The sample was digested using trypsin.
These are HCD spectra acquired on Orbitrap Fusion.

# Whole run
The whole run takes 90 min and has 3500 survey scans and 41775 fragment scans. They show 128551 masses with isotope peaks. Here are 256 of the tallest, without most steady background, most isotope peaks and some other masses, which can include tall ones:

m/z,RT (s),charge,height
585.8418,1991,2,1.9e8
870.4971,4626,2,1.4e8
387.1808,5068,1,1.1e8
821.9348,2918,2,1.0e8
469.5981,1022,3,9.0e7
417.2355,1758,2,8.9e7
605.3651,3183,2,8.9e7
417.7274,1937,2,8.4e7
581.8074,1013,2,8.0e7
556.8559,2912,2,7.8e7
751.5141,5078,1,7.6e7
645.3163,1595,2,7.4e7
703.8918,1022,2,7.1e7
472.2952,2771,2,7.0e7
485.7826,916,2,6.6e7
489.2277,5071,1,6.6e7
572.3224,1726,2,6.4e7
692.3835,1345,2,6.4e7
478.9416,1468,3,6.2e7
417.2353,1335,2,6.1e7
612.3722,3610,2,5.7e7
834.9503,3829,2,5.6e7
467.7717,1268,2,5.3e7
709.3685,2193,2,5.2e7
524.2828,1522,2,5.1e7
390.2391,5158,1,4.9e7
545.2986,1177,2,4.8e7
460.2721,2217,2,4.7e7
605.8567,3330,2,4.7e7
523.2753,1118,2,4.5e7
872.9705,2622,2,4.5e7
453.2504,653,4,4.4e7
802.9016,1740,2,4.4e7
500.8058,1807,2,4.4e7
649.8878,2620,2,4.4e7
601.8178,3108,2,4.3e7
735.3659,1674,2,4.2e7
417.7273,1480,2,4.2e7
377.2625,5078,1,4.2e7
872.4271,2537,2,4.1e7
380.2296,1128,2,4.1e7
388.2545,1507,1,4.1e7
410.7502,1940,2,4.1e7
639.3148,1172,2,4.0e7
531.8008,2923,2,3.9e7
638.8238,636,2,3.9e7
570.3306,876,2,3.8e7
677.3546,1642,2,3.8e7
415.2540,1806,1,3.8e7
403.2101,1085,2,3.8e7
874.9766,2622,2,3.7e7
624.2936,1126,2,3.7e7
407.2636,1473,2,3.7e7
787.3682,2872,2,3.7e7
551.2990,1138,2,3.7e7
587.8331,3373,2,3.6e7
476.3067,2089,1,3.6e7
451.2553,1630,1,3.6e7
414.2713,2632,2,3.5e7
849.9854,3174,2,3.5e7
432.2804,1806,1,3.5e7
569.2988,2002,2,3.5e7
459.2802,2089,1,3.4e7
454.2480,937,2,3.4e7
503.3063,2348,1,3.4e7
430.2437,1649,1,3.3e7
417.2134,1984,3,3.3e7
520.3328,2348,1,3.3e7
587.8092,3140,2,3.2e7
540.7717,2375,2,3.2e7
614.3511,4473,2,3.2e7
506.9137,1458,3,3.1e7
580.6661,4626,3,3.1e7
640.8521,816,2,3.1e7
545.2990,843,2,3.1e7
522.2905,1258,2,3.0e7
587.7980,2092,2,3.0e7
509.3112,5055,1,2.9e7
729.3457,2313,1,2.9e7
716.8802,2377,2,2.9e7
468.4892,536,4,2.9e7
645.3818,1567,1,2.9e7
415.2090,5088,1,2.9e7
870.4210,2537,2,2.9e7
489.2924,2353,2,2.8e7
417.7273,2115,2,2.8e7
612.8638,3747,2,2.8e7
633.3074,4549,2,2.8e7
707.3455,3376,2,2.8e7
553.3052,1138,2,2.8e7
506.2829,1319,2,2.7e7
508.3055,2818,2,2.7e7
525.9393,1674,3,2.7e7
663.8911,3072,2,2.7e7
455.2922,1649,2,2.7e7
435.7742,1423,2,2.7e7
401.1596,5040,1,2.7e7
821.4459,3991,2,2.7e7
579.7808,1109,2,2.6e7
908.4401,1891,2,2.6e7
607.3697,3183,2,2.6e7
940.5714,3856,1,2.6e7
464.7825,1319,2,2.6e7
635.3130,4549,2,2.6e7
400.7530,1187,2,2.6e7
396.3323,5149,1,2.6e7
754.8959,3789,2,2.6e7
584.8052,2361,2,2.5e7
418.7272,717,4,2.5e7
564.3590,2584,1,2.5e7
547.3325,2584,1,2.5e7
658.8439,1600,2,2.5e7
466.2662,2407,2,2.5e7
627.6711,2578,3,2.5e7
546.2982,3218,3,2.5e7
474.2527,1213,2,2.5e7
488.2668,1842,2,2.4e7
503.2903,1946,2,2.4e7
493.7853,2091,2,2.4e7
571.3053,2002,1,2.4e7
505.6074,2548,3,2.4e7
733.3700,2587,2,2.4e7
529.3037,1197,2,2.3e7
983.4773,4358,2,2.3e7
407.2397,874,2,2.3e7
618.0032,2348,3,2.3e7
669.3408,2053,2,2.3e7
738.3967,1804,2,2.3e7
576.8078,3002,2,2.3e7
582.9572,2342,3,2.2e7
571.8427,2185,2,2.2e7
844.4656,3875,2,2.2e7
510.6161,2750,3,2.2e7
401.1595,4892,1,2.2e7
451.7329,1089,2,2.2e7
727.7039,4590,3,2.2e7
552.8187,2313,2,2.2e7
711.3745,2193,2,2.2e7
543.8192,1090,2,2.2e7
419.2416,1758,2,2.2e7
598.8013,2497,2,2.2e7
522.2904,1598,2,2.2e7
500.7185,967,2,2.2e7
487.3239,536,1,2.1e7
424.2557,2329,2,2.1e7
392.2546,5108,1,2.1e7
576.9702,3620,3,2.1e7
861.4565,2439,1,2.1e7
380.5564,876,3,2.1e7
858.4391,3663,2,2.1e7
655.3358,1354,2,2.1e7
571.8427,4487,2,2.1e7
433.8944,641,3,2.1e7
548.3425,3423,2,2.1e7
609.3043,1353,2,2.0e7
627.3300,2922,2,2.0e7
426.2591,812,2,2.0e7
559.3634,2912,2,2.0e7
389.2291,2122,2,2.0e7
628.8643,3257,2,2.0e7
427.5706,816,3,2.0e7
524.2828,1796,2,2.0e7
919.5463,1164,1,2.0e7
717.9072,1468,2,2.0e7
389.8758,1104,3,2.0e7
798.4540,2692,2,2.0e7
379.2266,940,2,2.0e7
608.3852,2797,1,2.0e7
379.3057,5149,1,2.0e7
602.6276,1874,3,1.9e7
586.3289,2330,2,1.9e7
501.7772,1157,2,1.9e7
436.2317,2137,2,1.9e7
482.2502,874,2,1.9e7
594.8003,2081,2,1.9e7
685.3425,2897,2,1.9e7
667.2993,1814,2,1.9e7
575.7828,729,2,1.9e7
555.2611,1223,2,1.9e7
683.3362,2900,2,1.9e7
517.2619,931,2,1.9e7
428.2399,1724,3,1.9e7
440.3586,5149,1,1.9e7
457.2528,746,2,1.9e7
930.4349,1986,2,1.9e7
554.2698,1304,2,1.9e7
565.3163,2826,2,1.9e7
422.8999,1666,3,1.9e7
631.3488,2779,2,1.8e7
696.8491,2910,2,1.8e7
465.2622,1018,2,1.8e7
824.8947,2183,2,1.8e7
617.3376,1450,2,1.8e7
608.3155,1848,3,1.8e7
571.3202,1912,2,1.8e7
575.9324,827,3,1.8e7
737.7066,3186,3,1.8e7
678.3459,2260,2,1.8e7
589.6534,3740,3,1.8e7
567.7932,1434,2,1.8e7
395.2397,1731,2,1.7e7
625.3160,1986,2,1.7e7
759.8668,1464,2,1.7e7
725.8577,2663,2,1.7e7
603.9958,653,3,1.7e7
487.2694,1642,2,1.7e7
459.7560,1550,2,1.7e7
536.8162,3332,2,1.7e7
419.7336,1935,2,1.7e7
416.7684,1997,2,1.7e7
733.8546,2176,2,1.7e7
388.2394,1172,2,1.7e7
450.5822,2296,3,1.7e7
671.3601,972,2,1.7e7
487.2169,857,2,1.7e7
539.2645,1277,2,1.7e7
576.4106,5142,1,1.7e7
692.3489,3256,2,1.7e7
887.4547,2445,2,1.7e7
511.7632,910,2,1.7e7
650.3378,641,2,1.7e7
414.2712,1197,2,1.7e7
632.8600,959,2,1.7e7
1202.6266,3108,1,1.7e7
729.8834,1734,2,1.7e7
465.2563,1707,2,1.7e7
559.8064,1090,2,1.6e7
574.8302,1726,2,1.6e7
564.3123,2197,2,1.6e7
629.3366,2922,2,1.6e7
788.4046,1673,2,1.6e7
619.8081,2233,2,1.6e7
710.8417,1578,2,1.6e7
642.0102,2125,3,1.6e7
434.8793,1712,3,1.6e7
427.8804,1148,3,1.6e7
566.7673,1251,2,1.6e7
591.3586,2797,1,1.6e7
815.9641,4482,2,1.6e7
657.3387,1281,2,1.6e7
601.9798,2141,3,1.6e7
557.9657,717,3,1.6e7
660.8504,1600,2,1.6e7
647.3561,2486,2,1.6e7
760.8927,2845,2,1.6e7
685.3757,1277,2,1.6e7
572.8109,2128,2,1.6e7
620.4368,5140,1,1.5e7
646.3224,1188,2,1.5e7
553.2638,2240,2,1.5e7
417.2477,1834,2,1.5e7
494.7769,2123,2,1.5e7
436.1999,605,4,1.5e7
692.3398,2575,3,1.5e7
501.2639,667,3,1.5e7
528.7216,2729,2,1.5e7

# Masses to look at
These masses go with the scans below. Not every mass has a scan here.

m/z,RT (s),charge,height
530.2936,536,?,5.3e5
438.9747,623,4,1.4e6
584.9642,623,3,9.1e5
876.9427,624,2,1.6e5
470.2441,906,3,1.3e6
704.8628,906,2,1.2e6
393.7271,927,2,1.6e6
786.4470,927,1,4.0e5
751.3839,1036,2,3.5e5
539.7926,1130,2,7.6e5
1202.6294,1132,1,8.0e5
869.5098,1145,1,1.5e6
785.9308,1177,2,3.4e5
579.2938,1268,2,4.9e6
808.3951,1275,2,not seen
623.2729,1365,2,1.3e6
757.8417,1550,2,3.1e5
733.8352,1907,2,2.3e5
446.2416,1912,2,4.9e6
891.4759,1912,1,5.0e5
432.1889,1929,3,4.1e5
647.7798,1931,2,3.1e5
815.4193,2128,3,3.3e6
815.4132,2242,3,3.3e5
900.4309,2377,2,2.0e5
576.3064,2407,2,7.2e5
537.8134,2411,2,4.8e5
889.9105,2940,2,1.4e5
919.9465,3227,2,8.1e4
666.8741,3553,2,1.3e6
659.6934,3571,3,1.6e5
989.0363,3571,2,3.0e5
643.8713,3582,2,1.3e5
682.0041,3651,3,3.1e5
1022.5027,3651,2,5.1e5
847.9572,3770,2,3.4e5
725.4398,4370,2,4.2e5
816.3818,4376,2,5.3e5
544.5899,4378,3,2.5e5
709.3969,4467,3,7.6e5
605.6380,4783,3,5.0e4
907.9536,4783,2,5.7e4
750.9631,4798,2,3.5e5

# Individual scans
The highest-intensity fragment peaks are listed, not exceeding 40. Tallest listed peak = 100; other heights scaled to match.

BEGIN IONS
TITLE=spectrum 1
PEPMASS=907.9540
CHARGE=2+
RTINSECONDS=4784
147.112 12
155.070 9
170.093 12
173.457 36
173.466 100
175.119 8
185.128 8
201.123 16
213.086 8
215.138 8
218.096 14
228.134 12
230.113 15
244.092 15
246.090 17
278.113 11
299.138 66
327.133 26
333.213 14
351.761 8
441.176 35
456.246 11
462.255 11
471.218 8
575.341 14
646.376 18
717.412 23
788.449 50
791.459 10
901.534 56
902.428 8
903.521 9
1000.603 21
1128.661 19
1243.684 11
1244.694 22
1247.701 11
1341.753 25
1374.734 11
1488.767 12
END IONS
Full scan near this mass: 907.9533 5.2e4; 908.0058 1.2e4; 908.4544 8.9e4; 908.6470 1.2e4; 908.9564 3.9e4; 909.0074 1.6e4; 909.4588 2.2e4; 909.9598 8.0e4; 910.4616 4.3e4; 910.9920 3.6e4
Interpreted peaks:
y1 147.11
y3 333.21
y4 462.26
y5 575.34
y6 646.38
y7 717.41
y8 788.45
y9 901.53
y10 1000.60
y11 1128.66
y12 1243.68
y13 1374.73
y14 1488.77
b2 327.13
b3 441.18
a2 299.14
internal-IA 185.13
internal-NM-CO 218.10
internal-QV 228.13
internal-DQ 244.09
internal-NM 246.09
internal-YN 278.11
internal-DQVI 456.25
Leading candidate: YYNMDQVIAAALESVK
Match probability: 99%

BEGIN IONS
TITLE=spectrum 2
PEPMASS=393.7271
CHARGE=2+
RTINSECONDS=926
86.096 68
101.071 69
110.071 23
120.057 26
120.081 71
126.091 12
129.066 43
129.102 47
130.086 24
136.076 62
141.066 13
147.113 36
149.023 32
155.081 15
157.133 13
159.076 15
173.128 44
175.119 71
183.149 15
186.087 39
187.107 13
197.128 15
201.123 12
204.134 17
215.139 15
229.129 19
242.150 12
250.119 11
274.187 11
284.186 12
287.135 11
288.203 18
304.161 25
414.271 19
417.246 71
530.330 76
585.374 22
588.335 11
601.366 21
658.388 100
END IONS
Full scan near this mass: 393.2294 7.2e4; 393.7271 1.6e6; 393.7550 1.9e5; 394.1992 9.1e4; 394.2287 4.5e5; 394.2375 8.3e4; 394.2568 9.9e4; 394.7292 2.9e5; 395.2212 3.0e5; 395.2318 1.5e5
Interpreted peaks:
y1 175.12
y2 304.16
y3 417.25
y4 530.33
y5 601.37
y6 658.39
b2 129.07
b3 186.09
y2-NH3 287.14
a2 101.07
internal-GAL 242.15
imm. L/I 86.10
Leading candidate: GAGALLER
Match probability: 95%

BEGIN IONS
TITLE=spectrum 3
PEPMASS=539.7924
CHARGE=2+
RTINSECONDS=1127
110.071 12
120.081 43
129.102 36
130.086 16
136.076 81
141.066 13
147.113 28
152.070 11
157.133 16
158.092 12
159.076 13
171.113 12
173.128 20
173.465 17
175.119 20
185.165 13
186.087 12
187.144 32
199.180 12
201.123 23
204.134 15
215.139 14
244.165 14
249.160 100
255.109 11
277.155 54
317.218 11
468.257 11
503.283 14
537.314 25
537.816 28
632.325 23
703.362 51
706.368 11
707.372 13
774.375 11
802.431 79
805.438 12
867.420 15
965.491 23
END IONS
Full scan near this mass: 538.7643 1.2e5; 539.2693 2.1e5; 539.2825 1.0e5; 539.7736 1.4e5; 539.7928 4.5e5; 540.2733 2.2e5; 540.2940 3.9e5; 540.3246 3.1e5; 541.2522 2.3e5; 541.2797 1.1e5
Interpreted peaks:
y1 147.11
y3 317.22
y5 503.28
y6 632.33
y7 703.36
y8 802.43
y9 965.49
b2 277.16
y1-H2O 129.10
y1-NH3 130.09
y2-NH3 201.12
a2 249.16
internal-VA 171.11
imm. Y 136.08
Leading candidate: IYVAEGEVAK
Match probability: 99%

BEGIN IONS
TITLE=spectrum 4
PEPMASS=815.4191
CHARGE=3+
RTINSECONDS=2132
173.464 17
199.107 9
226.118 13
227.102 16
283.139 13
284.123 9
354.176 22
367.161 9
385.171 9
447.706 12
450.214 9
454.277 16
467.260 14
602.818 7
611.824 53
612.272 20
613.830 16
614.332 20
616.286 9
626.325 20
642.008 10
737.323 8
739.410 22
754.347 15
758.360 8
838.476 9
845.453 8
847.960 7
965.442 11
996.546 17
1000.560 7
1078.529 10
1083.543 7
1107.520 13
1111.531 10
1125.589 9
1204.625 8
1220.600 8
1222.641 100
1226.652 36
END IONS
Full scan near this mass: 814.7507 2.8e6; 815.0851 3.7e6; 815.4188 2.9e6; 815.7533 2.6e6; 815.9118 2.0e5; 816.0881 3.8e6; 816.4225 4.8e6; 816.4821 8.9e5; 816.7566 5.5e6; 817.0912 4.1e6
Interpreted peaks:
y4 454.28
y6 626.33
y7 739.41
y8 838.48
y10 996.55
y11 1125.59
y12 1222.64
y12²⁺ 611.82
b8 754.35
b12 1107.52
b13 1220.60
y12-H2O 1204.63
y12-H2O²⁺ 602.82
b8-NH3 737.32
internal-PE-CO 199.11
internal-QP 226.12
internal-PE 227.10
internal-PQG 283.14
internal-PEG 284.12
internal-QPQ 354.18
internal-PEGT 385.17
internal-PQGAI 467.26
internal-PSNNAQ 612.27
Leading candidate: AAPSNNAQPQGAIPEGTVIGDGHIK picked at isotope +2
Match probability: 90%

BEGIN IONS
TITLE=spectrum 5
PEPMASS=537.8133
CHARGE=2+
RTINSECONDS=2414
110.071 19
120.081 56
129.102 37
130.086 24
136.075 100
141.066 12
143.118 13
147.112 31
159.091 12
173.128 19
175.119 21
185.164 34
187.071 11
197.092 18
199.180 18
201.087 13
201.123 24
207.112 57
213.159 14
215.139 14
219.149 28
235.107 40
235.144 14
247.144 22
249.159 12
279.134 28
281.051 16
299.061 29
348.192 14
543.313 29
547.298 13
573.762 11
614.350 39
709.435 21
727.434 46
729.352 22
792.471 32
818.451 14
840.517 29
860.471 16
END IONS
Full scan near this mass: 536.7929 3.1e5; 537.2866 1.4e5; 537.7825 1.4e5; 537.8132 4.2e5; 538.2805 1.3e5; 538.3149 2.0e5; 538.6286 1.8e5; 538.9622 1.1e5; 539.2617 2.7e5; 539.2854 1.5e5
Interpreted peaks:
y1 147.11
y5 543.31
y6 614.35
y7 727.43
y8 840.52
b2 235.11
b3 348.19
y1-H2O 129.10
y1-NH3 130.09
a2 207.11
internal-EG 187.07
imm. Y 136.08
Leading candidate: AYIIAPEGLK
Match probability: 50%
Alternatives: AYILAPEGLK (50%)
I/L variants: identical fragment masses.

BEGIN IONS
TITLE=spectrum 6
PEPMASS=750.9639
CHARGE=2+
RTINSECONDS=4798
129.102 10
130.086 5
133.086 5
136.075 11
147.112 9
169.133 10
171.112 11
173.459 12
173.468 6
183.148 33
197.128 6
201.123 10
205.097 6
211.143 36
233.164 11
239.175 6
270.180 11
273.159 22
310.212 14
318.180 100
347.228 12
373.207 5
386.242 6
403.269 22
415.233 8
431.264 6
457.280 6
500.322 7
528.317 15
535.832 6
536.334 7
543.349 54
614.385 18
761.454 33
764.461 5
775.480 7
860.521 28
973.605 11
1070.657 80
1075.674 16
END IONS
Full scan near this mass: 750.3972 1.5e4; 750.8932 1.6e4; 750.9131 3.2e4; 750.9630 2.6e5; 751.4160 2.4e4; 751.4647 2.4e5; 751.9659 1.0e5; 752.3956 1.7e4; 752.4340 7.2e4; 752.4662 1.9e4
Interpreted peaks:
y1 147.11
y3 347.23
y5 543.35
y6 614.39
y7 761.45
y8 860.52
y9 973.61
y10 1070.66
y10²⁺ 535.83
b2 171.11
b3 318.18
b4 431.26
b5 528.32
y1-H2O 129.10
y1-NH3 130.09
a4 403.27
a5 500.32
internal-PV-CO 169.13
internal-LP-CO 183.15
internal-PV 197.13
internal-SL 201.12
internal-GF 205.10
internal-LP 211.14
internal-PLV 310.21
internal-GFLP 415.23
internal-PLVF 457.28
y10²⁺ isotope 536.33
Leading candidate: LGFLPLVFAPVSLK
Match probability: 99%

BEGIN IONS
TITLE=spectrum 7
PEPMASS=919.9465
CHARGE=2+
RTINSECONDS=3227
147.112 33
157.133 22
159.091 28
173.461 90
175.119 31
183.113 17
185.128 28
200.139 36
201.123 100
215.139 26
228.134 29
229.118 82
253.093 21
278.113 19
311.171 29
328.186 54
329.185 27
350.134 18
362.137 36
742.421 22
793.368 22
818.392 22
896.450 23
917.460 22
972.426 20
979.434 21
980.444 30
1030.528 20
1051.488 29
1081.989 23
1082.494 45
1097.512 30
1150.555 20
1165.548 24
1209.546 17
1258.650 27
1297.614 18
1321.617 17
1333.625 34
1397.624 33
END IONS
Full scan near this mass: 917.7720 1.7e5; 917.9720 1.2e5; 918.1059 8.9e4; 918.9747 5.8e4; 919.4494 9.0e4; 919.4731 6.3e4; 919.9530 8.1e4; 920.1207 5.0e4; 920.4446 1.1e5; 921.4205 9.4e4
Interpreted peaks:
y1 175.12
y13 1165.55
Leading candidate: EKERMGGVSGM[Oxidation]AGLGSTR
Match probability: 25%
Alternatives: NIN[Deamidated]SLFAVADGSTSENAK (10%); N[Deamidated]INSLFAVADGSTSENAK (10%); NINSLFAVADGSTSENAK picked at isotope +1 (5%)

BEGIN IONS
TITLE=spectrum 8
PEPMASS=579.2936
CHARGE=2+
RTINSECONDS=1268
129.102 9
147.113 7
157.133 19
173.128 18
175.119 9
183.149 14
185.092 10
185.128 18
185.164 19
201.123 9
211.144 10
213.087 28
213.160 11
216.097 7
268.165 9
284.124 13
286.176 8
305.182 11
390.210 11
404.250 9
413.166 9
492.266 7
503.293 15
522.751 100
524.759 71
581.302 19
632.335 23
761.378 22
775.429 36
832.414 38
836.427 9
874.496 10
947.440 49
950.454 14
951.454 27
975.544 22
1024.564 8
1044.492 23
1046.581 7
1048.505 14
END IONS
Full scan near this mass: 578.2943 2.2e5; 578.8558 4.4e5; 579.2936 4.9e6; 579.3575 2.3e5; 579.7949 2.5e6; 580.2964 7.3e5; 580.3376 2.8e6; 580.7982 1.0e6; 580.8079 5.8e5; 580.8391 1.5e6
Interpreted peaks:
y1 175.12
y3 390.21
y4 503.29
y5 632.34
y6 761.38
y7 832.41
y8 947.44
y9 1044.49
y9²⁺ 522.75
b2 211.14
a2 183.15
internal-PD-CO 185.09
internal-PD 213.09
internal-NT 216.10
internal-PDA 284.12
internal-PDAE 413.17
Leading candidate: IPDAEEINTR
Match probability: 99%

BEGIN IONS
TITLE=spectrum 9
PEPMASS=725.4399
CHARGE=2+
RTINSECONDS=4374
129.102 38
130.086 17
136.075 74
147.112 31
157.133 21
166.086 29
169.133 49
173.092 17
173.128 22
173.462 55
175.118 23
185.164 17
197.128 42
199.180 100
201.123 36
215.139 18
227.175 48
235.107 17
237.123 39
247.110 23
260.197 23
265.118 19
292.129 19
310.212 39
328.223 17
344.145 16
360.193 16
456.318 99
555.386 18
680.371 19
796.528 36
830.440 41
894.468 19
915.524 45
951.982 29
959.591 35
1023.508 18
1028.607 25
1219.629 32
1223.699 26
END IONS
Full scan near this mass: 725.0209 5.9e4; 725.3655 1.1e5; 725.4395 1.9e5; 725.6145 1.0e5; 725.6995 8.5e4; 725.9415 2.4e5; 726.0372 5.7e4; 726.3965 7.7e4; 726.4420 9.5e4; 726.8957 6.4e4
Interpreted peaks:
y1 147.11
y2 260.20
y4 456.32
y5 555.39
y7 796.53
y8 959.59
y10 1223.70
b2 227.18
b3 328.22
y1-H2O 129.10
y1-NH3 130.09
b3-H2O 310.21
a2 199.18
internal-VP-CO 169.13
internal-VP 197.13
internal-IT 215.14
internal-TY-CO 237.12
internal-TY 265.12
imm. Y 136.08
Leading candidate: LITYYLQVPVLK
Match probability: 99%

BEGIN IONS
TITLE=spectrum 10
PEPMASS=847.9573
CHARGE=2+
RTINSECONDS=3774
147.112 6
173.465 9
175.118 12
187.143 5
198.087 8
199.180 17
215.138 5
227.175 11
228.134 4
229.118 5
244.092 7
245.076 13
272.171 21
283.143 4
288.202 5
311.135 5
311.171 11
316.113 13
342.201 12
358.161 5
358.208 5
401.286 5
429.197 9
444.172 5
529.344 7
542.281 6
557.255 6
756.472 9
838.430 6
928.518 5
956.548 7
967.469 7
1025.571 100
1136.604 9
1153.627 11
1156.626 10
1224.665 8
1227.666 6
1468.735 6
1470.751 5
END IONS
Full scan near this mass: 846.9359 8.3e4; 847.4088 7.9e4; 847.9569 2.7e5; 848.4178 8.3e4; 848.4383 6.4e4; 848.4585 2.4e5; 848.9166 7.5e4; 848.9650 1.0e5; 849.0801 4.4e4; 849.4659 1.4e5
Interpreted peaks:
y1 175.12
y2 288.20
y3 401.29
y5 529.34
y7 756.47
y9 928.52
y10 1025.57
y11 1153.63
y12 1224.67
y14 1468.74
b2 227.18
b3 342.20
b5 542.28
y11-NH3 1136.60
a2 199.18
internal-NI 228.13
internal-LD 229.12
internal-DE 245.08
internal-DEA 316.11
internal-LDE 358.16
internal-LDEA 429.20
internal-DEAQ 444.17
Leading candidate: LLDEAQPGDNIGALLR
Match probability: 99%

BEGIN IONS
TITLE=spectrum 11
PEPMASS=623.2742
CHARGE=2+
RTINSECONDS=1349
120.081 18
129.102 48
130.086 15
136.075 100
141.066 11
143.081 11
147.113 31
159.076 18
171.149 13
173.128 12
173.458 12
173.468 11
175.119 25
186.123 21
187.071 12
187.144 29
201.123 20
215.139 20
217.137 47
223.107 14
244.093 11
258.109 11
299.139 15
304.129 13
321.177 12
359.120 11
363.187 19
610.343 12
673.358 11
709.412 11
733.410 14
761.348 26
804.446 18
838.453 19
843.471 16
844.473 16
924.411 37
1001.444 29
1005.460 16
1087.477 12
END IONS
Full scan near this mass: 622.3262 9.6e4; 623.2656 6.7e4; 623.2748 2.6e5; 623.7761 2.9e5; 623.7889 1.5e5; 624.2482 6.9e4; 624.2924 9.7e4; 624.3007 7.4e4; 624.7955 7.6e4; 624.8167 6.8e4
Interpreted peaks:
y1 147.11
y3 321.18
y6 761.35
y7 924.41
y8 1087.48
b2 159.08
y1-H2O 129.10
y1-NH3 130.09
b2-H2O 141.07
b3-H2O 304.13
imm. Y 136.08
Leading candidate: ASYYNYYSSK
Match probability: 99%

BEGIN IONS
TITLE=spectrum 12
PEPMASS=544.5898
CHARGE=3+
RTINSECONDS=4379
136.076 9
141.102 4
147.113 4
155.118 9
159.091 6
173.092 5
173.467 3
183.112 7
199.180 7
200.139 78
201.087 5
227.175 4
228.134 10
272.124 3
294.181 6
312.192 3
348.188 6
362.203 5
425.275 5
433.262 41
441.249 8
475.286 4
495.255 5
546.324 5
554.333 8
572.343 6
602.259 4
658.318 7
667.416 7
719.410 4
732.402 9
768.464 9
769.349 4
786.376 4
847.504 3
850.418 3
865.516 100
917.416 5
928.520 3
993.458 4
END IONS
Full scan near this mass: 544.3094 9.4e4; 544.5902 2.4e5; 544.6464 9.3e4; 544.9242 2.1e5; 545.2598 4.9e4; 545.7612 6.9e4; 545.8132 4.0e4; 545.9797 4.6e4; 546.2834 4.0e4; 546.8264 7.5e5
Interpreted peaks:
y1 147.11
y3 348.19
y4 495.26
y5 658.32
y6 786.38
y7 917.42
b2 201.09
b3 272.12
b6 602.26
y6-NH3 769.35
a2 173.09
imm. Y 136.08
Leading candidate: AEAAQMLMQYFSNK
Match probability: 90%

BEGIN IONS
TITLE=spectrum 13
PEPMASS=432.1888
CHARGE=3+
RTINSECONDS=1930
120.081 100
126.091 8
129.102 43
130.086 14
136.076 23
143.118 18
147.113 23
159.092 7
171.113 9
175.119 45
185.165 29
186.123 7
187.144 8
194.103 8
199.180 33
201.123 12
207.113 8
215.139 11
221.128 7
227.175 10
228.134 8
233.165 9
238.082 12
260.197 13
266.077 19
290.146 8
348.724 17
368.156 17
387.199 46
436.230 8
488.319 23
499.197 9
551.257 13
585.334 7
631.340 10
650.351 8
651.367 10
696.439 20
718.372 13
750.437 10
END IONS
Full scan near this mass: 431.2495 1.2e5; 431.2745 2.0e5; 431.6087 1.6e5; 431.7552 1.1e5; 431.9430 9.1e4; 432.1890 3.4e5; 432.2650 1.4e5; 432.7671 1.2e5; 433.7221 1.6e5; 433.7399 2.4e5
Interpreted peaks:
y1 175.12
y2 290.15
y3 387.20
y3²⁺ 194.10
b3 368.16
b4 499.20
imm. F 120.08
Leading candidate: TEHMFFDPDR
Match probability: 98%

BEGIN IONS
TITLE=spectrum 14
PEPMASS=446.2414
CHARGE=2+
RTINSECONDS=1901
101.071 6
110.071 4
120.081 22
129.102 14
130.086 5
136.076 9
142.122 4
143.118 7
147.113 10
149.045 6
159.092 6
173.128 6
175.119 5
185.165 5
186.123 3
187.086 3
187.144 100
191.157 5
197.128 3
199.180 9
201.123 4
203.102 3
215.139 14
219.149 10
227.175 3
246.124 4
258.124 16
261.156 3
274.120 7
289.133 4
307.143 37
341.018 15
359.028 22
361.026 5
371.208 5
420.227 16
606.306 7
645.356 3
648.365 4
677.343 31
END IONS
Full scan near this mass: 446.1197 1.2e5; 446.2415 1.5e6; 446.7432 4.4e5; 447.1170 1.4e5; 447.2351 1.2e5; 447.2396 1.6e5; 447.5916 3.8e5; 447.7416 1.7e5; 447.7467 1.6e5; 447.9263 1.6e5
Interpreted peaks:
y1 147.11
y2 307.14
y3 420.23
y4 606.31
y5 677.34
b2 215.14
y1-H2O 129.10
y1-NH3 130.09
y2-H2O 289.13
b2-H2O 197.13
a2 187.14
internal-AW 258.12
internal-IC[Carbamidomethyl] 274.12
internal-IAW 371.21
imm. W 159.09
Leading candidate: TIAWIC[Carbamidomethyl]K
Match probability: 99%

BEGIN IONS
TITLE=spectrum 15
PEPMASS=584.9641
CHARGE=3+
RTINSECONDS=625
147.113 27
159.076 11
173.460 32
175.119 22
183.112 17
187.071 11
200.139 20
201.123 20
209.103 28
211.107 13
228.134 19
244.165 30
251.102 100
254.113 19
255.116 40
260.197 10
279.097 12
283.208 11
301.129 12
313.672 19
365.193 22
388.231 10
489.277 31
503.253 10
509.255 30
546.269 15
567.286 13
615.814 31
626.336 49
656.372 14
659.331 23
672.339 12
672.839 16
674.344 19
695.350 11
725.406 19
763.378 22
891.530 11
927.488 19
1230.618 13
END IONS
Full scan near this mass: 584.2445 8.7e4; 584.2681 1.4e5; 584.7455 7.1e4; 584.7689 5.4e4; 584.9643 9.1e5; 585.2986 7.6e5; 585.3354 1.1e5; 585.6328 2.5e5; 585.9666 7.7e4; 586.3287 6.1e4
Interpreted peaks:
y1 175.12
y3 388.23
y4 489.28
y5 626.34
y5²⁺ 313.67
y6 725.41
y10²⁺ 567.29
y11 1230.62
y11²⁺ 615.81
y12²⁺ 659.33
y14²⁺ 763.38
y14³⁺ 509.26
b2 228.13
b3 365.19
b2-NH3 211.11
a2 200.14
Leading candidate: VQHASPSGTYVHTVNR
Match probability: 99%

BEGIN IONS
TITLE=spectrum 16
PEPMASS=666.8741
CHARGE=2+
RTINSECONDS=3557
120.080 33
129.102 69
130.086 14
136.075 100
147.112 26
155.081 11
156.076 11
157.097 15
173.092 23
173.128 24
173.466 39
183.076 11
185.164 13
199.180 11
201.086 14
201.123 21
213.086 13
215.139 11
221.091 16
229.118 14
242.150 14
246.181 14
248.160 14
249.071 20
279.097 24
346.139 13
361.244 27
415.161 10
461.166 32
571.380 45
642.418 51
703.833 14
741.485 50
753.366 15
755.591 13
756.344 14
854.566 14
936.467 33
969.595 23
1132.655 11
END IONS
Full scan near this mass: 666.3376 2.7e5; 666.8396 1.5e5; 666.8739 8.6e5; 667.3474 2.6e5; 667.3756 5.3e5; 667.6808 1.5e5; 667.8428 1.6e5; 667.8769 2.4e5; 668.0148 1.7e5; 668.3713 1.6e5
Interpreted peaks:
y1 147.11
y2 248.16
y3 361.24
y5 571.38
y6 642.42
y7 741.49
y8 854.57
y9 969.60
y10 1132.66
b2 201.09
y1-H2O 129.10
y1-NH3 130.09
b2-H2O 183.08
b3-H2O 346.14
b4-H2O 461.17
a2 173.09
internal-DL-CO 201.12
internal-LT 215.14
internal-DL 229.12
internal-YD 279.10
imm. Y 136.08
Leading candidate: EAYDLVAPILTK
Match probability: 99%

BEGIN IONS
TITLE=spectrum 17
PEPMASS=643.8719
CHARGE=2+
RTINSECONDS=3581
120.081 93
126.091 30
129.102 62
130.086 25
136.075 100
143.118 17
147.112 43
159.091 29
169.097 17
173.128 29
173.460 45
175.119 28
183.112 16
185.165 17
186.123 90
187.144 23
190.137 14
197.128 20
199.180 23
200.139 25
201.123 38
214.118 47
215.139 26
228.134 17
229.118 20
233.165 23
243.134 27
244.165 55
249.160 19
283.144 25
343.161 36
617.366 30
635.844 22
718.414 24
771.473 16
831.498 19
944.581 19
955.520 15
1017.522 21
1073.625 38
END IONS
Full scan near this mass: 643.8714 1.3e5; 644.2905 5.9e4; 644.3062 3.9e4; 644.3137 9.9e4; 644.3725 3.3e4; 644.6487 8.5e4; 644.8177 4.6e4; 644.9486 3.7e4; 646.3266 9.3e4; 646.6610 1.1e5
Interpreted peaks:
y1 147.11
y2 244.17
y5 617.37
y6 718.41
y7 831.50
y8 944.58
y9 1073.63
b2 214.12
b3 343.16
y1-H2O 129.10
y1-NH3 130.09
a2 186.12
internal-LT-CO 187.14
internal-LT-H2O 197.13
internal-VE-CO 201.12
internal-LT 215.14
internal-VE 229.12
internal-EL 243.13
imm. Y 136.08
Leading candidate: NVELLTPYLPK
Match probability: 99%

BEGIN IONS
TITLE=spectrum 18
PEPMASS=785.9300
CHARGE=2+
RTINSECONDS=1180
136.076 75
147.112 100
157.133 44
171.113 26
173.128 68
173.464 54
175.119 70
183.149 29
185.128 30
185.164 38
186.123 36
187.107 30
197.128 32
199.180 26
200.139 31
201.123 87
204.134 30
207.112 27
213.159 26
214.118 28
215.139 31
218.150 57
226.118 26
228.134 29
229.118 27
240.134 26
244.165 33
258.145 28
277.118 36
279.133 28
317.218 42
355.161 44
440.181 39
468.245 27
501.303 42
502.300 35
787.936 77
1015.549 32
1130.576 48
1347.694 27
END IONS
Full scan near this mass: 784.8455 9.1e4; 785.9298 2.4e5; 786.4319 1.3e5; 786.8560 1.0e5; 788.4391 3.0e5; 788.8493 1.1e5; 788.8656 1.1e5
Interpreted peaks:
y1 147.11
y2 218.15
y3 317.22
y5 502.30
y10 1015.55
y11 1130.58
y2-H2O 200.14
y2-NH3 201.12
Leading candidate: KVNVDGTQNIANVAK
Match probability: 90%

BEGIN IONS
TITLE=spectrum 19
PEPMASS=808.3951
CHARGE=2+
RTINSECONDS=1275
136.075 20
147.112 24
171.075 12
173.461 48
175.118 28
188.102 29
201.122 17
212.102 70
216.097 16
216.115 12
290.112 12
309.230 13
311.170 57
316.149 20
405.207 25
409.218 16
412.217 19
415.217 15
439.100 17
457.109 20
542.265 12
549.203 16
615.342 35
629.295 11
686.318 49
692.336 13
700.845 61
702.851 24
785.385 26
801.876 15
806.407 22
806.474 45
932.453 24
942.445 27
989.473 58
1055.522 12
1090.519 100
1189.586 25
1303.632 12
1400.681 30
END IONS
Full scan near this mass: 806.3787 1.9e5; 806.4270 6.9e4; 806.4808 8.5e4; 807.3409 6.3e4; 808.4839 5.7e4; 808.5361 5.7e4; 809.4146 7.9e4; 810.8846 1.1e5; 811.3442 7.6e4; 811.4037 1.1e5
Interpreted peaks:
y1 147.11
y5 405.21
y6 542.27
y7 629.30
y8 686.32
y9 785.39
y10 932.45
y11 989.47
y12 1090.52
y13 1189.59
y14 1303.63
y15 1400.68
y15²⁺ 700.85
b2 216.10
y15-NH3²⁺ 692.34
a2 188.10
internal-VT 201.12
internal-PN 212.10
internal-PNV 311.17
internal-TPNV 412.22
Leading candidate: NTPNVTGFVGSHGGGSK
Match probability: 99%

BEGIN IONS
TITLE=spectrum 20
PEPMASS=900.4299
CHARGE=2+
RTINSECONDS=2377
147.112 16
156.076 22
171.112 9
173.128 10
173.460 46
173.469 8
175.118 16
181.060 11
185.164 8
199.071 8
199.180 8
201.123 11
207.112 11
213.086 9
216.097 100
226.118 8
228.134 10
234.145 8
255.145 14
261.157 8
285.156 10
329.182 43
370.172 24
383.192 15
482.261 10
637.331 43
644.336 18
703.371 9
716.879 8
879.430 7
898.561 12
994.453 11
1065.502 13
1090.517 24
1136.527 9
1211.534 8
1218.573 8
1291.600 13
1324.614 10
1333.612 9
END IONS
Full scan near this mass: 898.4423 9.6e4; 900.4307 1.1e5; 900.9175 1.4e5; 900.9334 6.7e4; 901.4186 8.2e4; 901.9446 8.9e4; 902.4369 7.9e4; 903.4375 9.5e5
Interpreted peaks:
y1 156.08
y2 255.15
y3 370.17
y6 637.33
y8 879.43
y9 994.45
y10 1065.50
y11 1136.53
y13 1324.61
b2 216.10
b3 329.18
b2-NH3 199.07
internal-AV 171.11
internal-QP 226.12
internal-IF 261.16
internal-PAVD 383.19
internal-PAVDV 482.26
Leading candidate: SQIFSTAADNQPAVDVH
Match probability: 99%

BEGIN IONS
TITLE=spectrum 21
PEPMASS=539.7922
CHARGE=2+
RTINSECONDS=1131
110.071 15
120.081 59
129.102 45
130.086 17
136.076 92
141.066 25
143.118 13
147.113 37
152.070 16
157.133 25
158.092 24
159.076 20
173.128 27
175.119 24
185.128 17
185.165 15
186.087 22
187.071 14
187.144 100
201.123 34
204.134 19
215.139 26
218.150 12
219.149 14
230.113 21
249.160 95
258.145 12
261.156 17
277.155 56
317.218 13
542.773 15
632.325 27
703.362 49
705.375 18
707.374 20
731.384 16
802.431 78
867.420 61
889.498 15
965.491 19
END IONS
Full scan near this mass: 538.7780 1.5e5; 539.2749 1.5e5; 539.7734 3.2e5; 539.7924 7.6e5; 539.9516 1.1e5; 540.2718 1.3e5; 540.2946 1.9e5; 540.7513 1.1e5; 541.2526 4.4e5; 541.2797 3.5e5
The same precursor as scan 3 and at about the same time. Recurring here: scan 3's b2, y1, y3, y6, y7, y8 and y9.
Interpreted peaks:
y1 147.11
y2 218.15
y3 317.22
y6 632.33
y7 703.36
y8 802.43
y9 965.49
b2 277.16
y1-H2O 129.10
y1-NH3 130.09
y2-NH3 201.12
a2 249.16
internal-EG-CO 159.08
internal-EG 187.07
imm. Y 136.08
Leading candidate: IYVAEGEVAK
Match probability: 99%

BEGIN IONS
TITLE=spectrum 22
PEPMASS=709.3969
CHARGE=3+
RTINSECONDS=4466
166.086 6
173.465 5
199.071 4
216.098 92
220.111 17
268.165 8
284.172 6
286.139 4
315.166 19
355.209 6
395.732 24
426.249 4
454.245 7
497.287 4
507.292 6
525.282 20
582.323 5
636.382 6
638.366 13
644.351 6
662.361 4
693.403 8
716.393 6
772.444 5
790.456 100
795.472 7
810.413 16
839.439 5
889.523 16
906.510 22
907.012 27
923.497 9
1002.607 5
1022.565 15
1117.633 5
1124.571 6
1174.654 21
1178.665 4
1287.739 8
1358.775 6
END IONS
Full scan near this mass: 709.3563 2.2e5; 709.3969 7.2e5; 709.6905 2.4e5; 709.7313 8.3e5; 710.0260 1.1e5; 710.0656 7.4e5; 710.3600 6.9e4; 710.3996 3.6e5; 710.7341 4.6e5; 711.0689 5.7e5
Interpreted peaks:
y2 284.17
y3 355.21
y6 636.38
y7 693.40
y8 790.46
y8²⁺ 395.73
y9 889.52
y10 1002.61
y11 1117.63
y12 1174.65
y13 1287.74
y14 1358.78
y18²⁺ 906.51
b2 216.10
b3 315.17
b6 582.32
b8 839.44
b11 1124.57
b2-NH3 199.07
internal-PGI 268.17
internal-IGD 286.14
internal-PGIW 454.25
internal-PGPALA 507.29
internal-PGIWA 525.28
internal-PGIWAI 638.37
y18²⁺ isotope 907.01
Leading candidate: TNVPGIWAIGDIVPGPALAHK
Match probability: 99%

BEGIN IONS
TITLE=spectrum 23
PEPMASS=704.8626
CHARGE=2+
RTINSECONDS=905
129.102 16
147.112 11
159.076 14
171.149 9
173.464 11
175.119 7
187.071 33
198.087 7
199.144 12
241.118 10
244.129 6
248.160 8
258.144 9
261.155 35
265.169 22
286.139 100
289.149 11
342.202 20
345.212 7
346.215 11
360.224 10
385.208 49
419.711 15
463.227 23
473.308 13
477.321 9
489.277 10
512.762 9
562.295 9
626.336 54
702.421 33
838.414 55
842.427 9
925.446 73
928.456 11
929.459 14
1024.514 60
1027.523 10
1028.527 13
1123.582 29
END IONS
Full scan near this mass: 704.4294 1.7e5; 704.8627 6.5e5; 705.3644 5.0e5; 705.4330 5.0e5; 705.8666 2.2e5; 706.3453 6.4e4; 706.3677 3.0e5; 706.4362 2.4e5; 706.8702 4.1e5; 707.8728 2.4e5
Interpreted peaks:
y1 175.12
y5 489.28
y6 626.34
y8 838.41
y8²⁺ 419.71
y9 925.45
y9²⁺ 463.23
y10 1024.51
y10²⁺ 512.76
y11 1123.58
y11²⁺ 562.30
b2 187.07
b3 286.14
b4 385.21
a2 159.08
a3 258.14
internal-VV-CO 171.15
internal-VV 199.14
Leading candidate: DAVVVSPDHGGVTR
Match probability: 99%

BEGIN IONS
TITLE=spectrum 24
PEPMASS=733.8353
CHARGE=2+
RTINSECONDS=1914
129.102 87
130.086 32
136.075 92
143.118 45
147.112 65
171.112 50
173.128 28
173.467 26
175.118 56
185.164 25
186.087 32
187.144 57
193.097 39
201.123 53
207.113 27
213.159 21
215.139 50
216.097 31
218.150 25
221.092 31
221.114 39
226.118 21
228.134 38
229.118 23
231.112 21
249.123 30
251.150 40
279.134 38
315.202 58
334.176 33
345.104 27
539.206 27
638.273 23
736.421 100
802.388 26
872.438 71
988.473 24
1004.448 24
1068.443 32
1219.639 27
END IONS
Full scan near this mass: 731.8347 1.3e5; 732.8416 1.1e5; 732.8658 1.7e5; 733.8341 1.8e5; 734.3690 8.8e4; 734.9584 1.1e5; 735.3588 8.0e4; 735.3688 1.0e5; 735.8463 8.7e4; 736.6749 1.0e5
Interpreted peaks:
y1 175.12
y4 539.21
y5 638.27
y9 1068.44
b2 171.11
y7-CH4SO 802.39
y9-CH4SO 1004.45
a2 143.12
Leading candidate: IGVESDDIVM[Oxidation]C[Carbamidomethyl]GR
Match probability: 90%

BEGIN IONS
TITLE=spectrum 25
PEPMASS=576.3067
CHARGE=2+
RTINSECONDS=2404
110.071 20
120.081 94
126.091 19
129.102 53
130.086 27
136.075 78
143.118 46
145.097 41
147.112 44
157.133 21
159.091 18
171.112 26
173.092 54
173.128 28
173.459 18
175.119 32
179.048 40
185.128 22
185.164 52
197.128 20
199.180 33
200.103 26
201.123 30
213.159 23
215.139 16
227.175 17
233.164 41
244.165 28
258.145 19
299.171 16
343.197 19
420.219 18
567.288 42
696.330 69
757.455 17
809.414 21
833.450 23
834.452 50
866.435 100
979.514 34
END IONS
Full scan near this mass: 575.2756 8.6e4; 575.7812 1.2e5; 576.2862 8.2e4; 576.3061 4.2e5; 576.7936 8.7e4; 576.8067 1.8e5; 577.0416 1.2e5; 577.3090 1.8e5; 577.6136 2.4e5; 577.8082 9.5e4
Interpreted peaks:
y1 175.12
y4 420.22
y5 567.29
y6 696.33
y7 809.41
y8 866.44
y9 979.51
b2 173.09
b4 343.20
a2 145.10
imm. F 120.08
Leading candidate: TALGIEFGSTR
Match probability: 99%

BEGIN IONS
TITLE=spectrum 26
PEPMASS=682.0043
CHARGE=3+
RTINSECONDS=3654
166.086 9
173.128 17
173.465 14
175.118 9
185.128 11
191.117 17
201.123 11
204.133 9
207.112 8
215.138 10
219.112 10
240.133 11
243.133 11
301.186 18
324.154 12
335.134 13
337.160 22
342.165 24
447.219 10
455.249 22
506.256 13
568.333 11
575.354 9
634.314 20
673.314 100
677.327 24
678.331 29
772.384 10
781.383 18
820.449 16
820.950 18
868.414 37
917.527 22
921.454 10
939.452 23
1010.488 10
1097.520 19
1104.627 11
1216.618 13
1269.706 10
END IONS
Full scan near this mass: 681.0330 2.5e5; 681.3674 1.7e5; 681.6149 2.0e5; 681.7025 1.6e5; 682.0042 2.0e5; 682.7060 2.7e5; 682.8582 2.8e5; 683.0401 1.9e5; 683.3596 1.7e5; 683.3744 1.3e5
Interpreted peaks:
y1 175.12
y4 506.26
y5 634.31
y6 781.38
y7 868.41
y8 939.45
y9 1010.49
y10 1097.52
Leading candidate: AALETNSFLSAASFQETTR
Match probability: 90%

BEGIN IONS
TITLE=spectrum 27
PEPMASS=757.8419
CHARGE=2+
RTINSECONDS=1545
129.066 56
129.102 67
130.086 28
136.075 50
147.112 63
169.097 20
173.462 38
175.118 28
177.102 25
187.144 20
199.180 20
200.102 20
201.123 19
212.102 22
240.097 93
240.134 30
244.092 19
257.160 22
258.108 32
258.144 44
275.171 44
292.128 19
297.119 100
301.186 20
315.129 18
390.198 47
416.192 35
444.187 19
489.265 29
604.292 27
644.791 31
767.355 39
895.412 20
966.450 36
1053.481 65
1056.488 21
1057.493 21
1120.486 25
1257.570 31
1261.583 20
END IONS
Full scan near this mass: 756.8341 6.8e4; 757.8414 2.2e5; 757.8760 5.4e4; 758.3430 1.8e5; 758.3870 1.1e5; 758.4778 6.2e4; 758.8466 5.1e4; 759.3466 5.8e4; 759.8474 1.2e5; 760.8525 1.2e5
Interpreted peaks:
y1 147.11
y2 275.17
y3 390.20
y4 489.27
y5 604.29
y6 767.36
y7 895.41
y8 966.45
y9 1053.48
y11 1257.57
b2 258.11
b3 315.13
y1-H2O 129.10
y1-NH3 130.09
y2-H2O 257.16
y2-NH3 258.14
b2-H2O 240.10
b3-H2O 297.12
b4-H2O 444.19
internal-AQ 200.10
internal-DQ 244.09
internal-QY 292.13
imm. Y 136.08
Leading candidate: EQGFSAQYDVDQK
Match probability: 99%

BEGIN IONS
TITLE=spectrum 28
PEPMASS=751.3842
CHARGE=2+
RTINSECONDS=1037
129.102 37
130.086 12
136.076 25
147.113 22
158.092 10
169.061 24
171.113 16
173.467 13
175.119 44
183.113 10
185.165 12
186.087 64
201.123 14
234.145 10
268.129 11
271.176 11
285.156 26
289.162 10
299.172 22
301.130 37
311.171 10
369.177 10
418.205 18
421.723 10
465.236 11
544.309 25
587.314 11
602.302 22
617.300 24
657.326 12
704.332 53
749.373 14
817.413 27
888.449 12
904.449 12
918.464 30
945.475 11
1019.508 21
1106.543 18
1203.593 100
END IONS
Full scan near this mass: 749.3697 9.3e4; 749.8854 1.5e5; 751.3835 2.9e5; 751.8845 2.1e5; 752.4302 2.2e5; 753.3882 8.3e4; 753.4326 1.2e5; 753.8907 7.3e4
Interpreted peaks:
y1 175.12
y6 617.30
y7 704.33
y8 817.41
y9 918.46
y10 1019.51
y11 1106.54
y12 1203.59
y12²⁺ 602.30
b2 171.11
b3 299.17
y1-NH3 158.09
y13-H2O²⁺ 657.33
a3 271.18
internal-LS-H2O 183.11
internal-GQ 186.09
internal-LS 201.12
Leading candidate: LGQPSTTLSGGEAQR
Match probability: 99%

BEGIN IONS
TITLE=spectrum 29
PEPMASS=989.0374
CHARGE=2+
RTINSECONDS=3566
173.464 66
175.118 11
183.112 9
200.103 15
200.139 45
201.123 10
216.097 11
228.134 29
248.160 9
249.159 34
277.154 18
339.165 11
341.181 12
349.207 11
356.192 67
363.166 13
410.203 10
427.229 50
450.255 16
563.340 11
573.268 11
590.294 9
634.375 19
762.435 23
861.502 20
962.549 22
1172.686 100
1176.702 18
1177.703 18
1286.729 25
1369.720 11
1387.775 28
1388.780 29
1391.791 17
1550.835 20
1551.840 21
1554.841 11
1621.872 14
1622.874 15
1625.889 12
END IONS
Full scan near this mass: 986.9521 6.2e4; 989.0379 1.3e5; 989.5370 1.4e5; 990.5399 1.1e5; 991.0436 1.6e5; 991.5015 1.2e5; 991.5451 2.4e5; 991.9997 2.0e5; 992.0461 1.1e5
Interpreted peaks:
y2 248.16
y3 349.21
y4 450.26
y5 563.34
y6 634.38
y7 762.44
y8 861.50
y9 962.55
y11 1172.69
y12 1286.73
y13 1387.78
y14 1550.84
y15 1621.87
b2 228.13
b3 356.19
b4 427.23
b5 590.29
b3-NH3 339.17
b4-NH3 410.20
b5-NH3 573.27
a2 200.14
internal-TV-H2O 183.11
internal-QA 200.10
internal-TV 201.12
internal-TN 216.10
internal-QAY 363.17
y13 isotope 1388.78
y14 isotope 1551.84
y15 isotope 1622.87
Leading candidate: NLQAYTNPLTVQALTTTK
Match probability: 99%

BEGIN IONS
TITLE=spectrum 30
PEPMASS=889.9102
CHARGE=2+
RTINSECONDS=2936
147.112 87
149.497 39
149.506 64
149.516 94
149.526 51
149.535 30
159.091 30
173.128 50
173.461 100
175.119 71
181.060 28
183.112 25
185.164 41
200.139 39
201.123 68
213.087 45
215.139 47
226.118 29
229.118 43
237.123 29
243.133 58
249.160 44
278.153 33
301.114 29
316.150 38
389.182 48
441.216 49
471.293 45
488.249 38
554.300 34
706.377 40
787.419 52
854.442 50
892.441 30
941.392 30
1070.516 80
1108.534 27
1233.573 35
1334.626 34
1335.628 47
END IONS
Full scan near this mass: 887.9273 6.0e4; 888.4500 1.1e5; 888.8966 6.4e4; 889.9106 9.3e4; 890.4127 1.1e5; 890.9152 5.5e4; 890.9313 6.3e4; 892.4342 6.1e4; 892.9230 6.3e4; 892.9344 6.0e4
Interpreted peaks:
y1 147.11
y2 278.15
y3 441.22
y4 554.30
y8 854.44
y10 1070.52
y11 1233.57
y12 1334.63
b3 316.15
y12 isotope 1335.63
Leading candidate: SDLETYSEGSGVIYMK
Match probability: 95%

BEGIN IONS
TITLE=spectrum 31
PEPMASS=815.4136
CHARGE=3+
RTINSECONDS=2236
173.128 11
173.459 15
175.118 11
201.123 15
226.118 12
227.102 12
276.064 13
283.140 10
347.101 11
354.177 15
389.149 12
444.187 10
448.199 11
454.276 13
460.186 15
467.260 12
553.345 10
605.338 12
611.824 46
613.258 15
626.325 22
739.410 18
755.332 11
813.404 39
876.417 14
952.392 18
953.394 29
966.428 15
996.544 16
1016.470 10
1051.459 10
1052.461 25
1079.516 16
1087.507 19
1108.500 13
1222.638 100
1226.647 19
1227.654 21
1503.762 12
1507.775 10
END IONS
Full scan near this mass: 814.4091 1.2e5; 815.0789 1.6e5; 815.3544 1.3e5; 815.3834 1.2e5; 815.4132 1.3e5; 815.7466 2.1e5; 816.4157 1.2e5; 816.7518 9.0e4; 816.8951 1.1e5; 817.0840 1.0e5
Interpreted peaks:
y4 454.28
y6 626.33
y7 739.41
y10 996.54
y12 1222.64
y12²⁺ 611.82
b8 755.33
b12 1108.50
internal-PQG 283.14
internal-QPQ 354.18
internal-PQGAI 467.26
internal-PSNN[Deamidated]AQ 613.26
Leading candidate: AAPSNN[Deamidated]AQPQGAIPEGTVIGDGHIK picked at isotope +1
Match probability: 40%
Alternatives: AAPSN[Deamidated]NAQPQGAIPEGTVIGDGHIK picked at isotope +1 (40%); AAPSNNAQ[Deamidated]PQGAIPEGTVIGDGHIK picked at isotope +1 (10%)

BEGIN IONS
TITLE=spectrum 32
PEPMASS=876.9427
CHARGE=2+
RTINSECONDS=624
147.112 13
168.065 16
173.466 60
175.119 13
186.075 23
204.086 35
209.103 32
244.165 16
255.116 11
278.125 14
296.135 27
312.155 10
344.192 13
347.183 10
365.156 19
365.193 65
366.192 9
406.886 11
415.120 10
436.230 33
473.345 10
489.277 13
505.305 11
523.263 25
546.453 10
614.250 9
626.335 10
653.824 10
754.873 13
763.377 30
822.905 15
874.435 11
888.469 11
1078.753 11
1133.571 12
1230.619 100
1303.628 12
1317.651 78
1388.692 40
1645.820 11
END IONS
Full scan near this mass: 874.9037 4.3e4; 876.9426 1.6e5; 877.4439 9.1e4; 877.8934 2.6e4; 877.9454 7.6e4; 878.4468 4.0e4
The same neutral mass as scan 15, in a different charge state and at about the same time. Shared peaks include that scan's b3, y1, y4, y5, y11 and y14²⁺.
Interpreted peaks:
y1 175.12
y4 489.28
y5 626.34
y7 888.47
y10 1133.57
y11 1230.62
y12 1317.65
y13 1388.69
y14²⁺ 763.38
b3 365.19
b4 436.23
b5 523.26
y14-NH3²⁺ 754.87
b3-H2O 347.18
internal-HA 209.10
internal-HAS-H2O 278.13
internal-HAS 296.14
Leading candidate: VQHASPSGTYVHTVNR
Match probability: 99%

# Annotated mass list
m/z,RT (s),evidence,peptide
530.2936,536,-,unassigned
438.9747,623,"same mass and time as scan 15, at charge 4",VQHASPSGTYVHTVNR
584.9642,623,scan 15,VQHASPSGTYVHTVNR
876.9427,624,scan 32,VQHASPSGTYVHTVNR
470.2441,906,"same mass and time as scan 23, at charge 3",DAVVVSPDHGGVTR
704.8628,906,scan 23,DAVVVSPDHGGVTR
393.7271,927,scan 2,GAGALLER
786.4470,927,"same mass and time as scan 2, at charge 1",GAGALLER
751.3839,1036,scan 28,LGQPSTTLSGGEAQR
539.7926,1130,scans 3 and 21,IYVAEGEVAK
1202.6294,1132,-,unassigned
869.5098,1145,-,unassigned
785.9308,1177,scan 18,KVNVDGTQNIANVAK
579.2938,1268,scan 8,IPDAEEINTR
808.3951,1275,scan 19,NTPNVTGFVGSHGGGSK
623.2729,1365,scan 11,ASYYNYYSSK
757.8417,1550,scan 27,EQGFSAQYDVDQK
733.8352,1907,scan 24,IGVESDDIVM[Oxidation]C[Carbamidomethyl]GR
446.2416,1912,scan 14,TIAWIC[Carbamidomethyl]K
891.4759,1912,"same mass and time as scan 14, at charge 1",TIAWIC[Carbamidomethyl]K
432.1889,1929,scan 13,TEHMFFDPDR
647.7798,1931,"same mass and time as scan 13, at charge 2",TEHMFFDPDR
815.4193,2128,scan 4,AAPSNNAQPQGAIPEGTVIGDGHIK picked at isotope +2
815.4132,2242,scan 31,AAPSNN[Deamidated]AQPQGAIPEGTVIGDGHIK picked at isotope +1 (uncertain)
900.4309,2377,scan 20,SQIFSTAADNQPAVDVH
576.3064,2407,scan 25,TALGIEFGSTR
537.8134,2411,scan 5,AYIIAPEGLK (I or L uncertain)
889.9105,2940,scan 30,SDLETYSEGSGVIYMK
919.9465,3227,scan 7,EKERMGGVSGM[Oxidation]AGLGSTR (only a guess)
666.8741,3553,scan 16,EAYDLVAPILTK
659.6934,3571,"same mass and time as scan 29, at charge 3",NLQAYTNPLTVQALTTTK
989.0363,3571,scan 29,NLQAYTNPLTVQALTTTK
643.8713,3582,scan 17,NVELLTPYLPK
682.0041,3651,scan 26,AALETNSFLSAASFQETTR
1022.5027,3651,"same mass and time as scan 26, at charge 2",AALETNSFLSAASFQETTR
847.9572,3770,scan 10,LLDEAQPGDNIGALLR
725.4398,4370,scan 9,LITYYLQVPVLK
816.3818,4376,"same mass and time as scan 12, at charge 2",AEAAQMLMQYFSNK
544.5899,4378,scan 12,AEAAQMLMQYFSNK
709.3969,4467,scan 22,TNVPGIWAIGDIVPGPALAHK
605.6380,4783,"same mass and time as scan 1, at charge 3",YYNMDQVIAAALESVK
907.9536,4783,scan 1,YYNMDQVIAAALESVK
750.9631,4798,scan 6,LGFLPLVFAPVSLK